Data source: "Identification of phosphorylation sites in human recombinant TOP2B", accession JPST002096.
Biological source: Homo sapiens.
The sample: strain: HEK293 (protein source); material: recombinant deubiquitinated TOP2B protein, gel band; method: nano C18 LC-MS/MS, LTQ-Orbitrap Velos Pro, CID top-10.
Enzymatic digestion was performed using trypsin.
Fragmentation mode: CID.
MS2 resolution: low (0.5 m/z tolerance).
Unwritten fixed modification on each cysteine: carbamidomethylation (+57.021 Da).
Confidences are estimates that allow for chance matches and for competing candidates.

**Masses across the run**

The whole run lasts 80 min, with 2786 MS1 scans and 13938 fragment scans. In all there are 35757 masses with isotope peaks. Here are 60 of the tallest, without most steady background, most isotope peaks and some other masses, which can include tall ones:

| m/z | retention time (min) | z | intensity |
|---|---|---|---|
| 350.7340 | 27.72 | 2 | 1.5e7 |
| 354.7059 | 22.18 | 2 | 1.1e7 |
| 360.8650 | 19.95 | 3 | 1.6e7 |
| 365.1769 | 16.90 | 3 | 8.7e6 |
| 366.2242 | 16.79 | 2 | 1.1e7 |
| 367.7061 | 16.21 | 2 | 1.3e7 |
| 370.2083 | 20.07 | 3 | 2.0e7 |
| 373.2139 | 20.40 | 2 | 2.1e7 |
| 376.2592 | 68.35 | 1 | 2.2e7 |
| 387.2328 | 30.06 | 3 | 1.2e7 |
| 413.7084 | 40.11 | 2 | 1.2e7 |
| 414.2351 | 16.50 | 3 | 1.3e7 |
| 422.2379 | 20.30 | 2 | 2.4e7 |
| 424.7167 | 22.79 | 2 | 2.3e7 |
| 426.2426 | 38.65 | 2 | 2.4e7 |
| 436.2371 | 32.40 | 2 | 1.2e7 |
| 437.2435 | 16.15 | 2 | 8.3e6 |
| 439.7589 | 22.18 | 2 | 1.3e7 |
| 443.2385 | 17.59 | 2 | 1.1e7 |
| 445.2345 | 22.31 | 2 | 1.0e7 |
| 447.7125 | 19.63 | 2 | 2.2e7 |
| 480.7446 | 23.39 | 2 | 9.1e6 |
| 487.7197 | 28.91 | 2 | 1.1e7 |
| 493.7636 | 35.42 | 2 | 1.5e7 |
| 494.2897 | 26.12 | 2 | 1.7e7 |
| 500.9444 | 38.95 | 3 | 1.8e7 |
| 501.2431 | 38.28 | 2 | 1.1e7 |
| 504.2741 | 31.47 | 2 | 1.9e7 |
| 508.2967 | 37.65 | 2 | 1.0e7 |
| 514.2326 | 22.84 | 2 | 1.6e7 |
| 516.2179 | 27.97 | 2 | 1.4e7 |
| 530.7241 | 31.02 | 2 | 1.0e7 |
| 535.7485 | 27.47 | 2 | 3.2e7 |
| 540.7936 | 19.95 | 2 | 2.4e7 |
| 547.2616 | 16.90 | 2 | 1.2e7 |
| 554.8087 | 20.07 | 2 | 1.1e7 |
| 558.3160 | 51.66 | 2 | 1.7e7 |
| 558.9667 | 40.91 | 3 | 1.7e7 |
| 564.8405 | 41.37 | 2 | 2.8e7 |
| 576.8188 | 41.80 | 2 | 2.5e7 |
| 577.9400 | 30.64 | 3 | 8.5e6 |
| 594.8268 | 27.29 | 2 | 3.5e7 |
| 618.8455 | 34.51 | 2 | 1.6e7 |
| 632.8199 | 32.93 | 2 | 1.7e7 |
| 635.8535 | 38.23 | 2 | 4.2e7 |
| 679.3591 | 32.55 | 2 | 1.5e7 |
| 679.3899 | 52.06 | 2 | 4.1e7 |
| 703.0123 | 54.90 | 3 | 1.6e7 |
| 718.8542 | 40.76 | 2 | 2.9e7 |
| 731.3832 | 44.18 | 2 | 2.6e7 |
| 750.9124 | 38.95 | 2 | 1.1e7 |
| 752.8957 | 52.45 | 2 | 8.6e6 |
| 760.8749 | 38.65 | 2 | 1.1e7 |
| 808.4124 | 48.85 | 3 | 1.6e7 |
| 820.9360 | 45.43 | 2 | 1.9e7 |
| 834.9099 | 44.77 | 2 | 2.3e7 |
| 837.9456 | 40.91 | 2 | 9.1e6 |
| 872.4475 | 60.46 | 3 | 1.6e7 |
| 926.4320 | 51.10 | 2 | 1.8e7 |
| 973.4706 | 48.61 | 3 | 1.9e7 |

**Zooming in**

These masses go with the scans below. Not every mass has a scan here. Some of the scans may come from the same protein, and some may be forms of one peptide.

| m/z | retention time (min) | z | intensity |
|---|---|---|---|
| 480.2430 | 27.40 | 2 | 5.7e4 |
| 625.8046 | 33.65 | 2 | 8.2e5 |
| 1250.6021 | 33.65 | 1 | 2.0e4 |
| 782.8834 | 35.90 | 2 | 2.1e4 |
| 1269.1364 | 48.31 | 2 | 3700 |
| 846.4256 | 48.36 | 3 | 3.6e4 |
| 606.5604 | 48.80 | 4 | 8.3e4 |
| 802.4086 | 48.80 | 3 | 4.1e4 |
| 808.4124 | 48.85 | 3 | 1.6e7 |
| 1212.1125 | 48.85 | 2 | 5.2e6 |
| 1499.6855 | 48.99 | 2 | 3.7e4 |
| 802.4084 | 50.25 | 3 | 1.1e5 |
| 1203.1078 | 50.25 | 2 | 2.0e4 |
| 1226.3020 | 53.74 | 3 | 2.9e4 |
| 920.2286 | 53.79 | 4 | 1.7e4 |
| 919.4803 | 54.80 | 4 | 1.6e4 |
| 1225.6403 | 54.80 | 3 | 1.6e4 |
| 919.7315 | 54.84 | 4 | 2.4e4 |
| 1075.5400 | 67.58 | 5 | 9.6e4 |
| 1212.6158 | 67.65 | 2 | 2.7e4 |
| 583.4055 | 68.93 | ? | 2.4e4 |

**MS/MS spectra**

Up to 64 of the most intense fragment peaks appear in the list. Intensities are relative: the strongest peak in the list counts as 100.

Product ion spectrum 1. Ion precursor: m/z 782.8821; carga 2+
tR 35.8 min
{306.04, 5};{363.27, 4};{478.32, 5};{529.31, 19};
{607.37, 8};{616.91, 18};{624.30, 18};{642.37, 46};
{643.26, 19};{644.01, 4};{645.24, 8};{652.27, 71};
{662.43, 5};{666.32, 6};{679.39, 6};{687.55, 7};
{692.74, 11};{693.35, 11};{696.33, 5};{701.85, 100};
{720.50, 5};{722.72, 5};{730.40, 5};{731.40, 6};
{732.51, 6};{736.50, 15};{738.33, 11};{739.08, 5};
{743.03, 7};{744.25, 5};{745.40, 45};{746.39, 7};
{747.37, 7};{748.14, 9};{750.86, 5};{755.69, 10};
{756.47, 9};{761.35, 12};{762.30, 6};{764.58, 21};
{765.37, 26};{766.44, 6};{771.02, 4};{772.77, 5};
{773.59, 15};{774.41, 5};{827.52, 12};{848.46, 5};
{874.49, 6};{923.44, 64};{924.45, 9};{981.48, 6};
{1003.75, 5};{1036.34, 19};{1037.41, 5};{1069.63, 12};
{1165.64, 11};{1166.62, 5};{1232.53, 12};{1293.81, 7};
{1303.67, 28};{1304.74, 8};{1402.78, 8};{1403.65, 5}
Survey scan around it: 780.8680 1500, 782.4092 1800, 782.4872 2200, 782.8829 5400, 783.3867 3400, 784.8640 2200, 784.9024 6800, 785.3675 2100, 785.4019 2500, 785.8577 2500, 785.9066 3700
Ranked matches:
1. GTIQELGQNQYAVSG (99%)
Source protein: DNA topoisomerase 2-beta (TOP2B, Q02880)
Labelled peaks:
- 624.30: y6
- 738.33: y7
- 923.44: y9
- 1165.64: y11
- 529.31: b5
- 642.37: b6
- 827.52: b8
- 1069.63: b10
- 1232.53: b11
- 1303.67: b12
- 1402.78: b13
- 478.32: y5-H2O
- 607.37: y6-NH3
- 720.50: y7-H2O
- 848.46: y8-H2O
- 643.26: b6 iso1
- 1166.62: y11 iso1
- 1304.74: b12 iso1
- 1403.65: b13 iso1

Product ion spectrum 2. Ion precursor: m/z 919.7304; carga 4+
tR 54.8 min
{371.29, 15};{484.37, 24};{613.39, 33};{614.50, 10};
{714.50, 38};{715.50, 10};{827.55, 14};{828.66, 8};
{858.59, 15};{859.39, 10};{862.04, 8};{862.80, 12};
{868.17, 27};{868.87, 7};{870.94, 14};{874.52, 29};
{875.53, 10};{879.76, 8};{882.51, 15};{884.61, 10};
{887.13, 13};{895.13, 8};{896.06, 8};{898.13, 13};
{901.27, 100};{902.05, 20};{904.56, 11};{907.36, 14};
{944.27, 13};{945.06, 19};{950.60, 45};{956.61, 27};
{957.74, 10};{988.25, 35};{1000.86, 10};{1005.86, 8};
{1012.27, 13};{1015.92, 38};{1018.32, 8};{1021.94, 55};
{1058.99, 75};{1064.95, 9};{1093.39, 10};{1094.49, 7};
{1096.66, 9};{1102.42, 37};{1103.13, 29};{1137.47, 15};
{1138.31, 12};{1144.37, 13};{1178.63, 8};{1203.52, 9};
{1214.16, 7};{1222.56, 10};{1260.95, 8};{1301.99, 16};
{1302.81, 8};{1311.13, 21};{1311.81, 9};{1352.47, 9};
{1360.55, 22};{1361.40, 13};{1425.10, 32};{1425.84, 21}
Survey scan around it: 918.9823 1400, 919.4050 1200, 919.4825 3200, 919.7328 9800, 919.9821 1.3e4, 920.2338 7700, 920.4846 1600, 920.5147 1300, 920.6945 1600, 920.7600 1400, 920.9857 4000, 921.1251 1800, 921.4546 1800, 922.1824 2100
Ranked matches:
1. GTIQELGQNQYAVSGEIFVVDRN[Deamidated]TVEITELPVR (40%)
2. GTIQELGQNQ[Deamidated]YAVSGEIFVVDRNTVEITELPVR (10%)
3. GTIQELGQN[Deamidated]QYAVSGEIFVVDRNTVEITELPVR (10%)
4. GTIQELGQ[Deamidated]NQYAVSGEIFVVDRNTVEITELPVR (10%)
Source protein: DNA topoisomerase 2-beta (TOP2B, Q02880), if the peptide is right
Labelled peaks for the leading candidate:
- 371.29: y3
- 484.37: y4
- 613.39: y5
- 714.50: y6
- 827.55: y7
- 956.61: y8
- 1222.56: y22^2
- 950.60: y25^3
- 1012.27: y27^3
- 895.13: b17^2
- 1018.32: b19^2
- 1260.95: b23^2
- 1311.13: b24^2
- 862.04: y15-H2O^2
- 1425.10: b26^2 or y25^2
- 614.50: y5 iso1
- 715.50: y6 iso1
- 828.66: y7 iso1
- 957.74: y8 iso1

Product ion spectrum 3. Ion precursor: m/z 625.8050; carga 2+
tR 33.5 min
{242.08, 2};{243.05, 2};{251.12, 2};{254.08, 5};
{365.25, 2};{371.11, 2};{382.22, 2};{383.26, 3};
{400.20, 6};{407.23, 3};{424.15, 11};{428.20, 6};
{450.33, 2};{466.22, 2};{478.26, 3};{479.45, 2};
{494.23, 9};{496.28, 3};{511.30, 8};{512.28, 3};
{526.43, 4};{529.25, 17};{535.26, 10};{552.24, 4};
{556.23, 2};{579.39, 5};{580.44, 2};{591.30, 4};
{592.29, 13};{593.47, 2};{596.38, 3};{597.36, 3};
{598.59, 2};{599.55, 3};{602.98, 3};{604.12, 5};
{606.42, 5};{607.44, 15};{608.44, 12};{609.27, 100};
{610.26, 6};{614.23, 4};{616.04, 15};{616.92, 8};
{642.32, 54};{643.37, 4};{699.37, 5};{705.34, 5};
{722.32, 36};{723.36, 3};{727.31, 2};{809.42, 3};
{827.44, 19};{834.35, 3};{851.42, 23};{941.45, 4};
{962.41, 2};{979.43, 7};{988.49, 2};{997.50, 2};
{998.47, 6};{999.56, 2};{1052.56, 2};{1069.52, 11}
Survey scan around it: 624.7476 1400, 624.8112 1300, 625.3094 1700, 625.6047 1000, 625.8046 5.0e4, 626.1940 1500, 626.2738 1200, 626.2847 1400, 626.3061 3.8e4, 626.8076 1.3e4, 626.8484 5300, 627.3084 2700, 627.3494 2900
Relative to scan 1, the neutral mass is about 314.15 Da lighter. Shared peaks include that scan's b5, b6, b8 and b10. Moved by the same mass: scan 1's y7 to 424.15 (y3 here), y9 to 609.27 (y5 here), y11 to 851.42 (y7 here).
Ranked matches:
1. GTIQELGQNQY (99%)
Source protein: DNA topoisomerase 2-beta (TOP2B, Q02880)
Labelled peaks:
- 424.15: y3
- 552.24: y4
- 609.27: y5
- 722.32: y6
- 851.42: y7
- 979.43: y8
- 400.20: b4
- 529.25: b5
- 642.32: b6
- 699.37: b7
- 827.44: b8
- 941.45: b9
- 1069.52: b10
- 407.23: y3-NH3
- 535.26: y4-NH3
- 592.29: y5-NH3
- 705.34: y6-NH3
- 834.35: y7-NH3
- 962.41: y8-NH3
- 254.08: b3-H2O
- 382.22: b4-H2O
- 383.26: b4-NH3
- 511.30: b5-H2O
- 809.42: b8-H2O
- 593.47: y5-NH3 iso1
- 610.26: y5 iso1
- 643.37: b6 iso1
- 723.36: y6 iso1

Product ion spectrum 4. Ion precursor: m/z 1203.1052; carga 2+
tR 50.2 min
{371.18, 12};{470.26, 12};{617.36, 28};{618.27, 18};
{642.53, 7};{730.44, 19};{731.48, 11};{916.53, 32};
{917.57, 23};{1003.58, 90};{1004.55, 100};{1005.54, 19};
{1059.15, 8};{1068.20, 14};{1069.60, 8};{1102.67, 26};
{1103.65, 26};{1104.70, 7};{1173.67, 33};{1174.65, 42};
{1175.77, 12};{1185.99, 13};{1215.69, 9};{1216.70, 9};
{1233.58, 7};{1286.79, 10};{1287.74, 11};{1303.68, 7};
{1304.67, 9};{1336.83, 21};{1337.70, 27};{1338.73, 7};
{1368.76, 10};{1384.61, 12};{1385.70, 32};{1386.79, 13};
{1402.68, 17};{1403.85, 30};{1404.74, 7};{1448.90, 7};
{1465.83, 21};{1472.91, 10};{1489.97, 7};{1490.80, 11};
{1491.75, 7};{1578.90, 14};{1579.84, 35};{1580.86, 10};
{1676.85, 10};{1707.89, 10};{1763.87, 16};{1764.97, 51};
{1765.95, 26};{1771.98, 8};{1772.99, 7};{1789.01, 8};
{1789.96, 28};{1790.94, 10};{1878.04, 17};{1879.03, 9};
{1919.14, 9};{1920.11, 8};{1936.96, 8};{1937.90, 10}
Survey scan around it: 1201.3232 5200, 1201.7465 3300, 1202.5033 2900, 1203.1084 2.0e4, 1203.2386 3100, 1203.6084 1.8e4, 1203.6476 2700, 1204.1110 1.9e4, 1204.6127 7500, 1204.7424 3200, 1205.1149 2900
Relative to scan 1, this peptide measures about 840.45 Da heavier. Recurring here: scan 1's b6, b10, b12 and b13. Moved by the same mass: scan 1's y7 to 1578.90 (y14 here), y9 to 1763.87 (y16 here).
Ranked matches:
1. GTIQELGQNQYAVSGEIFVVD[Dehydrated]R (85%)
Source protein: DNA topoisomerase 2-beta (TOP2B, Q02880)
Labelled peaks:
- 371.18: y3
- 470.26: y4
- 617.36: y5
- 730.44: y6
- 916.53: y8
- 1003.58: y9
- 1102.67: y10
- 1173.67: y11
- 1336.83: y12
- 1578.90: y14
- 1763.87: y16
- 1174.65: y21^2
- 642.53: b6
- 1069.60: b10
- 1303.68: b12
- 1402.68: b13
- 1789.01: b17
- 1215.69: b11-NH3
- 1385.70: b13-NH3
- 1771.98: b17-NH3
- 731.48: y6 iso1
- 917.57: y8 iso1
- 1386.79: b13-NH3 iso1
- 1772.99: b17-NH3 iso1

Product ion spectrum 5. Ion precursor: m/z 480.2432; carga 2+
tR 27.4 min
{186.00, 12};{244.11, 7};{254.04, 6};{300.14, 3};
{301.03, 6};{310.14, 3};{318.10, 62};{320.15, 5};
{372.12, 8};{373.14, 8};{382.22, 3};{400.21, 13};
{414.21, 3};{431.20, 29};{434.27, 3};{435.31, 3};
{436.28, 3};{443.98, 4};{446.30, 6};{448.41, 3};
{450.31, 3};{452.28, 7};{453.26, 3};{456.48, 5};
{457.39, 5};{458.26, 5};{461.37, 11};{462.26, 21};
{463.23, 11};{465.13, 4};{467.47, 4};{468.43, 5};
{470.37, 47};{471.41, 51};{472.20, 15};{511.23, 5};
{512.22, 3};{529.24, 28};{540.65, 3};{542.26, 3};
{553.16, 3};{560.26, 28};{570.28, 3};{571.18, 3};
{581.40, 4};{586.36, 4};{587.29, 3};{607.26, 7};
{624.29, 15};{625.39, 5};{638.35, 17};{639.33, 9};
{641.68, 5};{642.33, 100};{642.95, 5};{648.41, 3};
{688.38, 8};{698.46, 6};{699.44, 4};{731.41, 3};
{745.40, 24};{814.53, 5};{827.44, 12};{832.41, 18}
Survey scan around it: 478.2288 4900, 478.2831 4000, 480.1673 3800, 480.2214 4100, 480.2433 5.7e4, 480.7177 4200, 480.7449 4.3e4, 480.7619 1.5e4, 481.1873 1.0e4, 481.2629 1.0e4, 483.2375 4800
Compared with scan 3, this peptide measures about 291.12 Da lighter. The peaks in common include scan 3's b4, b5, b6 and b8. Shifted by that mass: scan 3's y5 to 318.10 (y3 here), y6 to 431.20 (y4 here), y7 to 560.26 (y5 here), y8 to 688.38 (y6 here).
Ranked matches:
1. GTIQELGQN (99%)
Source protein: DNA topoisomerase 2-beta (TOP2B, Q02880)
Labelled peaks:
- 318.10: y3
- 431.20: y4
- 560.26: y5
- 688.38: y6
- 400.21: b4
- 529.24: b5
- 642.33: b6
- 827.44: b8
- 300.14: y3-H2O
- 414.21: y4-NH3
- 542.26: y5-H2O
- 254.04: b3-H2O
- 382.22: b4-H2O
- 511.23: b5-H2O
- 624.29: b6-H2O
- 471.41: parent-H2O^2

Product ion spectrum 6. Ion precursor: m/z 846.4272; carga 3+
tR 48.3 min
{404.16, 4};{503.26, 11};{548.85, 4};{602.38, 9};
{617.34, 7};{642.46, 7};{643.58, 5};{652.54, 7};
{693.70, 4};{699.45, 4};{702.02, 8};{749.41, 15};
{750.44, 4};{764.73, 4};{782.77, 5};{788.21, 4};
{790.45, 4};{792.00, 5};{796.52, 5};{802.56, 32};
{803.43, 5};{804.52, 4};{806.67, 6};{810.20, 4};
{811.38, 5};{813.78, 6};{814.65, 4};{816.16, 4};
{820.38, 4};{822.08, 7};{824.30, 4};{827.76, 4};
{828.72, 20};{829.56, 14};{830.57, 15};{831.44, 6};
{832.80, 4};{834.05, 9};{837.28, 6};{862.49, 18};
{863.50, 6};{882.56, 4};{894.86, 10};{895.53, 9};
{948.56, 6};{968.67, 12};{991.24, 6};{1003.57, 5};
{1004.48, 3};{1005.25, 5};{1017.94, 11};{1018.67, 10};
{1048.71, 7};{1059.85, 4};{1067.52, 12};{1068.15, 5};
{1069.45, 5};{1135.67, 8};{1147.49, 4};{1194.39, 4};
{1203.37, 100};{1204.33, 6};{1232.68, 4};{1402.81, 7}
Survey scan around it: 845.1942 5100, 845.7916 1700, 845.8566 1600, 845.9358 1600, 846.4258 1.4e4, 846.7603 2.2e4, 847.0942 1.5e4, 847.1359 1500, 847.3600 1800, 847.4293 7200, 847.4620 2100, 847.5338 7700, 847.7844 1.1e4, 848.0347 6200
Against scan 1, this peptide measures about 972.51 Da heavier. Shared peaks include scan 1's b6, b11 and b13.
Ranked matches:
1. GTIQELGQNQYAVSGEIFVVDRN (99%)
Source protein: DNA topoisomerase 2-beta (TOP2B, Q02880)
Labelled peaks:
- 404.16: y3
- 503.26: y4
- 602.38: y5
- 749.41: y6
- 862.49: y7
- 1048.71: y9
- 1135.67: y10
- 948.56: y17^2
- 1005.25: y18^2
- 642.46: b6
- 699.45: b7
- 1232.68: b11
- 652.54: b12^2
- 1402.81: b13
- 702.02: b13^2
- 894.86: b17^2
- 968.67: b18^2
- 1017.94: b19^2
- 1067.52: b20^2
- 1203.37: b22^2
- 750.44: y6 iso1
- 863.50: y7 iso1

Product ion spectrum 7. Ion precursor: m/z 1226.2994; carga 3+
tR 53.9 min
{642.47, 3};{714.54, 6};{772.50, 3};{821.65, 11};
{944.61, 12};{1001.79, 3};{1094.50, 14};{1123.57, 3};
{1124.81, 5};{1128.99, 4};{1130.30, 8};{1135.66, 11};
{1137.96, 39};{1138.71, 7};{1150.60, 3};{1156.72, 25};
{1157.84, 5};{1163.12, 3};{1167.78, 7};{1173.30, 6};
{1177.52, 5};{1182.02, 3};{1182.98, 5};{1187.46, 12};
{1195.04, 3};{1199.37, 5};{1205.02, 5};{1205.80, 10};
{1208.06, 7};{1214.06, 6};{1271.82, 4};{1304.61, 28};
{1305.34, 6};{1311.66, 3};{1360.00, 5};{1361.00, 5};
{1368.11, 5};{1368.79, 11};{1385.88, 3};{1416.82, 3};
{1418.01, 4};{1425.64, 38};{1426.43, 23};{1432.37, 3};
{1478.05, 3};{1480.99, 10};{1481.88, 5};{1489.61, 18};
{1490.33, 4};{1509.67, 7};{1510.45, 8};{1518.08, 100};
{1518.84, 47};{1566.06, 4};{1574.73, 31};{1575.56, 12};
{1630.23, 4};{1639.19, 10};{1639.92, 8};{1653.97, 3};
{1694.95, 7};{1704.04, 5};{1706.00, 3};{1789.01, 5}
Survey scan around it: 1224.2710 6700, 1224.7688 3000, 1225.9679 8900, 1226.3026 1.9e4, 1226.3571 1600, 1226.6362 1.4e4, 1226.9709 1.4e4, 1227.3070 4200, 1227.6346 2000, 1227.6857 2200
Ranked matches:
1. GTIQELGQN[Deamidated]QYAVSGEIFVVDRN[Deamidated]TVEITELPVR (15%)
2. GTIQELGQNQ[Deamidated]YAVSGEIFVVDRN[Deamidated]TVEITELPVR (10%)
Source protein: DNA topoisomerase 2-beta (TOP2B, Q02880), if the peptide is right
Labelled peaks for the leading candidate:
- 1156.72: y10
- 1271.82: y11
- 821.65: y14^2
- 944.61: y16^2
- 1094.50: y19^2
- 1137.96: y20^2
- 1187.46: y21^2
- 1489.61: y26^2
- 1518.08: y27^2
- 1574.73: y28^2
- 1639.19: y29^2
- 642.47: b6
- 1304.61: b12
- 1311.66: b24^2
- 1653.97: b30^2
- 1480.99: y26-H2O^2
- 1425.64: b26^2 or y25^2
- 1157.84: y10 iso1

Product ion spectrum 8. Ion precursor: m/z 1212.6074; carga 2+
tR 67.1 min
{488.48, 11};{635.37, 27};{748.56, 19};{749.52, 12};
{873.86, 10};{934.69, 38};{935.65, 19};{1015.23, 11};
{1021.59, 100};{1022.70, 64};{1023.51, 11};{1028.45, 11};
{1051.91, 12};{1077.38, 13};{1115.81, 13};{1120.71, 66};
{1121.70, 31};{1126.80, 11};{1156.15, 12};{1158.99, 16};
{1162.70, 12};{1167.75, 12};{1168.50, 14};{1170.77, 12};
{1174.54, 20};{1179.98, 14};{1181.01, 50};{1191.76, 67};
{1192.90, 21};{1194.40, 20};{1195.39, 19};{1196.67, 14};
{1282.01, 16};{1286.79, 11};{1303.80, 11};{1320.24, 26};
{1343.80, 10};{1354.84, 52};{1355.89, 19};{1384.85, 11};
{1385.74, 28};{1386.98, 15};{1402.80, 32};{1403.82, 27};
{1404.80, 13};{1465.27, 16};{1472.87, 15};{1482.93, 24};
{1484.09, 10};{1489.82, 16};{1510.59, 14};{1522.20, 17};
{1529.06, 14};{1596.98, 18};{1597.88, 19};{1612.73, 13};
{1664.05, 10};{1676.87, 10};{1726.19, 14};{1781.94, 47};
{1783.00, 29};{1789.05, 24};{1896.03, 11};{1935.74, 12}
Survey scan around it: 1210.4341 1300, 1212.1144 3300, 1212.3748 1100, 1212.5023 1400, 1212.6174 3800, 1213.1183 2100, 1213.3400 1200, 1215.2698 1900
Ranked matches:
1. GTIQELGQNQYAVSGEIFVVDR isolated at M+1 (80%)
Source protein: DNA topoisomerase 2-beta (TOP2B, Q02880), if the peptide is right
Labelled peaks:
- 488.48: y4
- 635.37: y5
- 748.56: y6
- 934.69: y8
- 1021.59: y9
- 1120.71: y10
- 1191.76: y11
- 1354.84: y12
- 1482.93: y13
- 1596.98: y14
- 1781.94: y16
- 1303.80: b12
- 1402.80: b13
- 1489.82: b14
- 1789.05: b17
- 1286.79: b12-NH3
- 1384.85: b13-H2O
- 1385.74: b13-NH3
- 1472.87: b14-NH3
- 935.65: y8 iso1
- 1022.70: y9 iso1
- 1121.70: y10 iso1
- 1192.90: y11 iso1
- 1355.89: y12 iso1
- 1403.82: b13 iso1
- 1484.09: y13 iso1
- 1597.88: y14 iso1
- 1783.00: y16 iso1

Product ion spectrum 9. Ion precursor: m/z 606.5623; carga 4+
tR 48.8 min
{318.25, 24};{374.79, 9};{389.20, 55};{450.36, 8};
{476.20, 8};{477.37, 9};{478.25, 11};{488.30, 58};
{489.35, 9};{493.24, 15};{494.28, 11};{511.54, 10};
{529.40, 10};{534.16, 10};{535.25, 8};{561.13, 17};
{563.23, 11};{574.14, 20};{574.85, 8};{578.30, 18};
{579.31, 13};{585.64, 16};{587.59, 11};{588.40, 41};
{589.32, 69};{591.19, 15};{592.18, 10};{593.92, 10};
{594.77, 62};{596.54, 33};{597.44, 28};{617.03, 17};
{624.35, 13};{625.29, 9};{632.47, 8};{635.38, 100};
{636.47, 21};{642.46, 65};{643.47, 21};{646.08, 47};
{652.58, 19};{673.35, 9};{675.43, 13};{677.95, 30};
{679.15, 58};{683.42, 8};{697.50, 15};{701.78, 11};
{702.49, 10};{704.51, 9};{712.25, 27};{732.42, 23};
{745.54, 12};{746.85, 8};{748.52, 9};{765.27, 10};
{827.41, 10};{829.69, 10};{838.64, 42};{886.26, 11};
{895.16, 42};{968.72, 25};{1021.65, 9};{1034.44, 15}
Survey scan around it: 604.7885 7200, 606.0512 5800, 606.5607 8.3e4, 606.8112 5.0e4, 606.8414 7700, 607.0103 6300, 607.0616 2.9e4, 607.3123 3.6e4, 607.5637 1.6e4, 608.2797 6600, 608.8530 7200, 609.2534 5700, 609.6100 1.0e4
Compared with scan 4, the neutral mass is about 18.02 Da heavier. The peaks in common include that scan's b6. Shifted by that mass: that scan's y3 to 389.20, y4 to 488.30, y5 to 635.38, y6 to 748.52, y9 to 1021.65.
Ranked matches:
1. GTIQELGQNQYAVSGEIFVVDR (99%)
Source protein: DNA topoisomerase 2-beta (TOP2B, Q02880)
Labelled peaks:
- 389.20: y3
- 488.30: y4
- 635.38: y5
- 748.52: y6
- 1021.65: y9
- 596.54: y11^2
- 677.95: y12^2
- 529.40: b5
- 642.46: b6
- 827.41: b8
- 617.03: b11^2
- 652.58: b12^2
- 701.78: b13^2
- 745.54: b14^2
- 838.64: b16^2
- 895.16: b17^2
- 968.72: b18^2
- 624.35: b6-H2O
- 489.35: y4 iso1
- 636.47: y5 iso1
- 643.47: b6 iso1

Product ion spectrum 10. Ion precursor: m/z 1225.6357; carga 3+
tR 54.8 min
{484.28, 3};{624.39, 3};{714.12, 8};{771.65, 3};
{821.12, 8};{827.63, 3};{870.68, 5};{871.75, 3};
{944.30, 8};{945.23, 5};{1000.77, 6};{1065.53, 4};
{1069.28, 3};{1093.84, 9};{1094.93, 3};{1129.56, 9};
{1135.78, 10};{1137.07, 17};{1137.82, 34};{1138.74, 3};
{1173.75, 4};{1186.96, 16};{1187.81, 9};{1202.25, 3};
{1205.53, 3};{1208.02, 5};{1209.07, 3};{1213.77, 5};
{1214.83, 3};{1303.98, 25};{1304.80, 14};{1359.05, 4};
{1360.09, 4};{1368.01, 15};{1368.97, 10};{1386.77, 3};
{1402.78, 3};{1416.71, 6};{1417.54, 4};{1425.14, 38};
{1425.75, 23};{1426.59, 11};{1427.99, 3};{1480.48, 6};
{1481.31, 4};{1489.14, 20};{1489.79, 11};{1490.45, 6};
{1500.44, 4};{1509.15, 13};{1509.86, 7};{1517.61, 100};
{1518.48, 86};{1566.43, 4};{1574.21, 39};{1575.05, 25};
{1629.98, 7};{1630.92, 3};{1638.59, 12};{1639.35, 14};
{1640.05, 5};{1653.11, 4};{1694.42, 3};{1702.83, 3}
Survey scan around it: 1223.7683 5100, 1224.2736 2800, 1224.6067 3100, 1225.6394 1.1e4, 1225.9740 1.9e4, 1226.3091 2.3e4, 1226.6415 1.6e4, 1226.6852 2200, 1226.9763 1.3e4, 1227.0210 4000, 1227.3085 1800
Compared with scan 6, this peptide measures about 1137.63 Da heavier. Recurring here: that scan's b13. Moved by the same mass, divided by the ion's charge: scan 6's y17^2 to 1517.61 (y27^2 here), y18^2 to 1574.21 (y28^2 here).
Ranked matches:
1. GTIQELGQNQYAVSGEIFVVDRNTVEITELPVR (99%)
Source protein: DNA topoisomerase 2-beta (TOP2B, Q02880)
Labelled peaks:
- 484.28: y4
- 821.12: y14^2
- 1000.77: y17^2
- 1093.84: y19^2
- 1137.07: y20^2
- 1186.96: y21^2
- 1303.98: y23^2
- 1368.01: y24^2
- 1489.14: y26^2
- 1517.61: y27^2
- 1574.21: y28^2
- 1638.59: y29^2
- 1069.28: b10
- 1402.78: b13
- 1489.79: b14
- 1360.09: b25^2
- 1653.11: b30^2
- 944.30: y16^2 or y25-H2O^3
- 1129.56: y30-H2O^3 or y30-NH3^3
- 1425.14: y25^2 or b26^2

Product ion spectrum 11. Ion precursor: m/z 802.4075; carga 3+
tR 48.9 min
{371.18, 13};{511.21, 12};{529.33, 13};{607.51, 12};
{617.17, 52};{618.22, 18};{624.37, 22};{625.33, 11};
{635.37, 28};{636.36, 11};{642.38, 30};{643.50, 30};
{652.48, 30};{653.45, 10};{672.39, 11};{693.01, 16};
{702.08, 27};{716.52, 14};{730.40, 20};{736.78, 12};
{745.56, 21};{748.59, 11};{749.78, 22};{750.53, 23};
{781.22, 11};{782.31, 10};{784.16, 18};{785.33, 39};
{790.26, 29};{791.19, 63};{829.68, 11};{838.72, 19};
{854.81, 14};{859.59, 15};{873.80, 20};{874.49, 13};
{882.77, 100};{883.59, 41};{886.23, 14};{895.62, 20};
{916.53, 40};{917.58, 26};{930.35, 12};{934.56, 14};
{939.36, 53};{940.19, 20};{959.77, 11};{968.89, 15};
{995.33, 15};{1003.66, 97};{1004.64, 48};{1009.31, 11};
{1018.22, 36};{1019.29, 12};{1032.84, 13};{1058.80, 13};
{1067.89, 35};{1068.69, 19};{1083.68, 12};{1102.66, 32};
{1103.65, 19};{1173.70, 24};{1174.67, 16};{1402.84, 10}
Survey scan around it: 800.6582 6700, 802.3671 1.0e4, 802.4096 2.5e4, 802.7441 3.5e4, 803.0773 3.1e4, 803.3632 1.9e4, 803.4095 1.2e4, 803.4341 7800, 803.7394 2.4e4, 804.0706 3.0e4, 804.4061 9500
Ranked matches: unassigned

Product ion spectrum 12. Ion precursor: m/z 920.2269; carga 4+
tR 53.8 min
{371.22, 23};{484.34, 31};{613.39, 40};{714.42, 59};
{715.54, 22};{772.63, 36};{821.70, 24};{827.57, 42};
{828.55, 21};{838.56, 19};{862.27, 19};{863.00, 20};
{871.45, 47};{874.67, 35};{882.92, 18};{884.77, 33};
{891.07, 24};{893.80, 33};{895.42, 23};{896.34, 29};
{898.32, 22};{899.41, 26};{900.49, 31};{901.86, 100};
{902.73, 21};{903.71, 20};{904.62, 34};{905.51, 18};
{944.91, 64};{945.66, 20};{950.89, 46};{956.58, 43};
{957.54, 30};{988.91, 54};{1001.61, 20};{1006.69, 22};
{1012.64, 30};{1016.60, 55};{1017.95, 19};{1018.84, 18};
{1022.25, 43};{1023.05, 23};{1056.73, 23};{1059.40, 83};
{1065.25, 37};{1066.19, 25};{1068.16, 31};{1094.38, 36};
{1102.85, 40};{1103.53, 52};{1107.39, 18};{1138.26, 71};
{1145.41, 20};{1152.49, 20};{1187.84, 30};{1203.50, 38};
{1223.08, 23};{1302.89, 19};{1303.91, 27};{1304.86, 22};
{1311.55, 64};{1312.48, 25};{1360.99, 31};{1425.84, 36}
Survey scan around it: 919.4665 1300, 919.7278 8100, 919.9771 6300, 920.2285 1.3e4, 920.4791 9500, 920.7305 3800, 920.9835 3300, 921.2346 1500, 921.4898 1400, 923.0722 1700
Ranked matches:
1. GTIQELGQNQYAVSGEIFVVDRN[Deamidated]TVEITELPVR isolated at M+2 (80%)
Source protein: DNA topoisomerase 2-beta (TOP2B, Q02880), if the peptide is right
Labelled peaks:
- 371.22: y3
- 484.34: y4
- 613.39: y5
- 714.42: y6
- 827.57: y7
- 956.58: y8
- 821.70: y14^2
- 1094.38: y19^2
- 1223.08: y22^2
- 950.89: y25^3
- 838.56: b16^2
- 895.42: b17^2
- 1017.95: b19^2
- 1203.50: b22^2
- 1311.55: b24^2
- 1360.99: b25^2
- 1056.73: y18-H2O^2
- 715.54: y6 iso1
- 828.55: y7 iso1
- 957.54: y8 iso1

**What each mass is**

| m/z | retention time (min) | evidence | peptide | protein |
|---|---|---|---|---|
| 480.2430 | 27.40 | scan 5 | GTIQELGQN | TOP2B |
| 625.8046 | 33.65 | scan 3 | GTIQELGQNQY | TOP2B |
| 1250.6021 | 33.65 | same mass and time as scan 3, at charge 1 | GTIQELGQNQY | TOP2B |
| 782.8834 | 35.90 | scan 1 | GTIQELGQNQYAVSG | TOP2B |
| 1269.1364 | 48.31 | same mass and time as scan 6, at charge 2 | GTIQELGQNQYAVSGEIFVVDRN | TOP2B |
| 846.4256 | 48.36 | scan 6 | GTIQELGQNQYAVSGEIFVVDRN | TOP2B |
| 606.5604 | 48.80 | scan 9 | GTIQELGQNQYAVSGEIFVVDR | TOP2B |
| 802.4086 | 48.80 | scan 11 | no label | - |
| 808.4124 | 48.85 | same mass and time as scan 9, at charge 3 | GTIQELGQNQYAVSGEIFVVDR | TOP2B |
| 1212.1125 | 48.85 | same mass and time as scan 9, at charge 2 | GTIQELGQNQYAVSGEIFVVDR | TOP2B |
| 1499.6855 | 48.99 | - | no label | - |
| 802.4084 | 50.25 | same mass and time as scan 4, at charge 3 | GTIQELGQNQYAVSGEIFVVD[Dehydrated]R | TOP2B |
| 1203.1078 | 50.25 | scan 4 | GTIQELGQNQYAVSGEIFVVD[Dehydrated]R | TOP2B |
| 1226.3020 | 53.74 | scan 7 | GTIQELGQN[Deamidated]QYAVSGEIFVVDRN[Deamidated]TVEITELPVR (only a guess) | TOP2B, if the peptide is right |
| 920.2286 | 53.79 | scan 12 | GTIQELGQNQYAVSGEIFVVDRN[Deamidated]TVEITELPVR isolated at M+2 (uncertain) | TOP2B, if the peptide is right |
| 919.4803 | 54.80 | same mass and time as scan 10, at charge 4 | GTIQELGQNQYAVSGEIFVVDRNTVEITELPVR | TOP2B |
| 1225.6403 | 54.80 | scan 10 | GTIQELGQNQYAVSGEIFVVDRNTVEITELPVR | TOP2B |
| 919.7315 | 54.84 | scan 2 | GTIQELGQNQYAVSGEIFVVDRN[Deamidated]TVEITELPVR (only a guess) | TOP2B, if the peptide is right |
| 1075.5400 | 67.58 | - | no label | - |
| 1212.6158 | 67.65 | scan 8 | GTIQELGQNQYAVSGEIFVVDR isolated at M+1 (uncertain) | TOP2B, if the peptide is right |
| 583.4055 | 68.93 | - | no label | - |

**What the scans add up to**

- Scans 1, 3, 4, 5, 6, 9 and 10: 6 peptides of DNA topoisomerase 2-beta (TOP2B, Q02880). These scans cover residues 918-950 of its 1626 residues. Scans 2, 7, 8 and 12 may belong here too.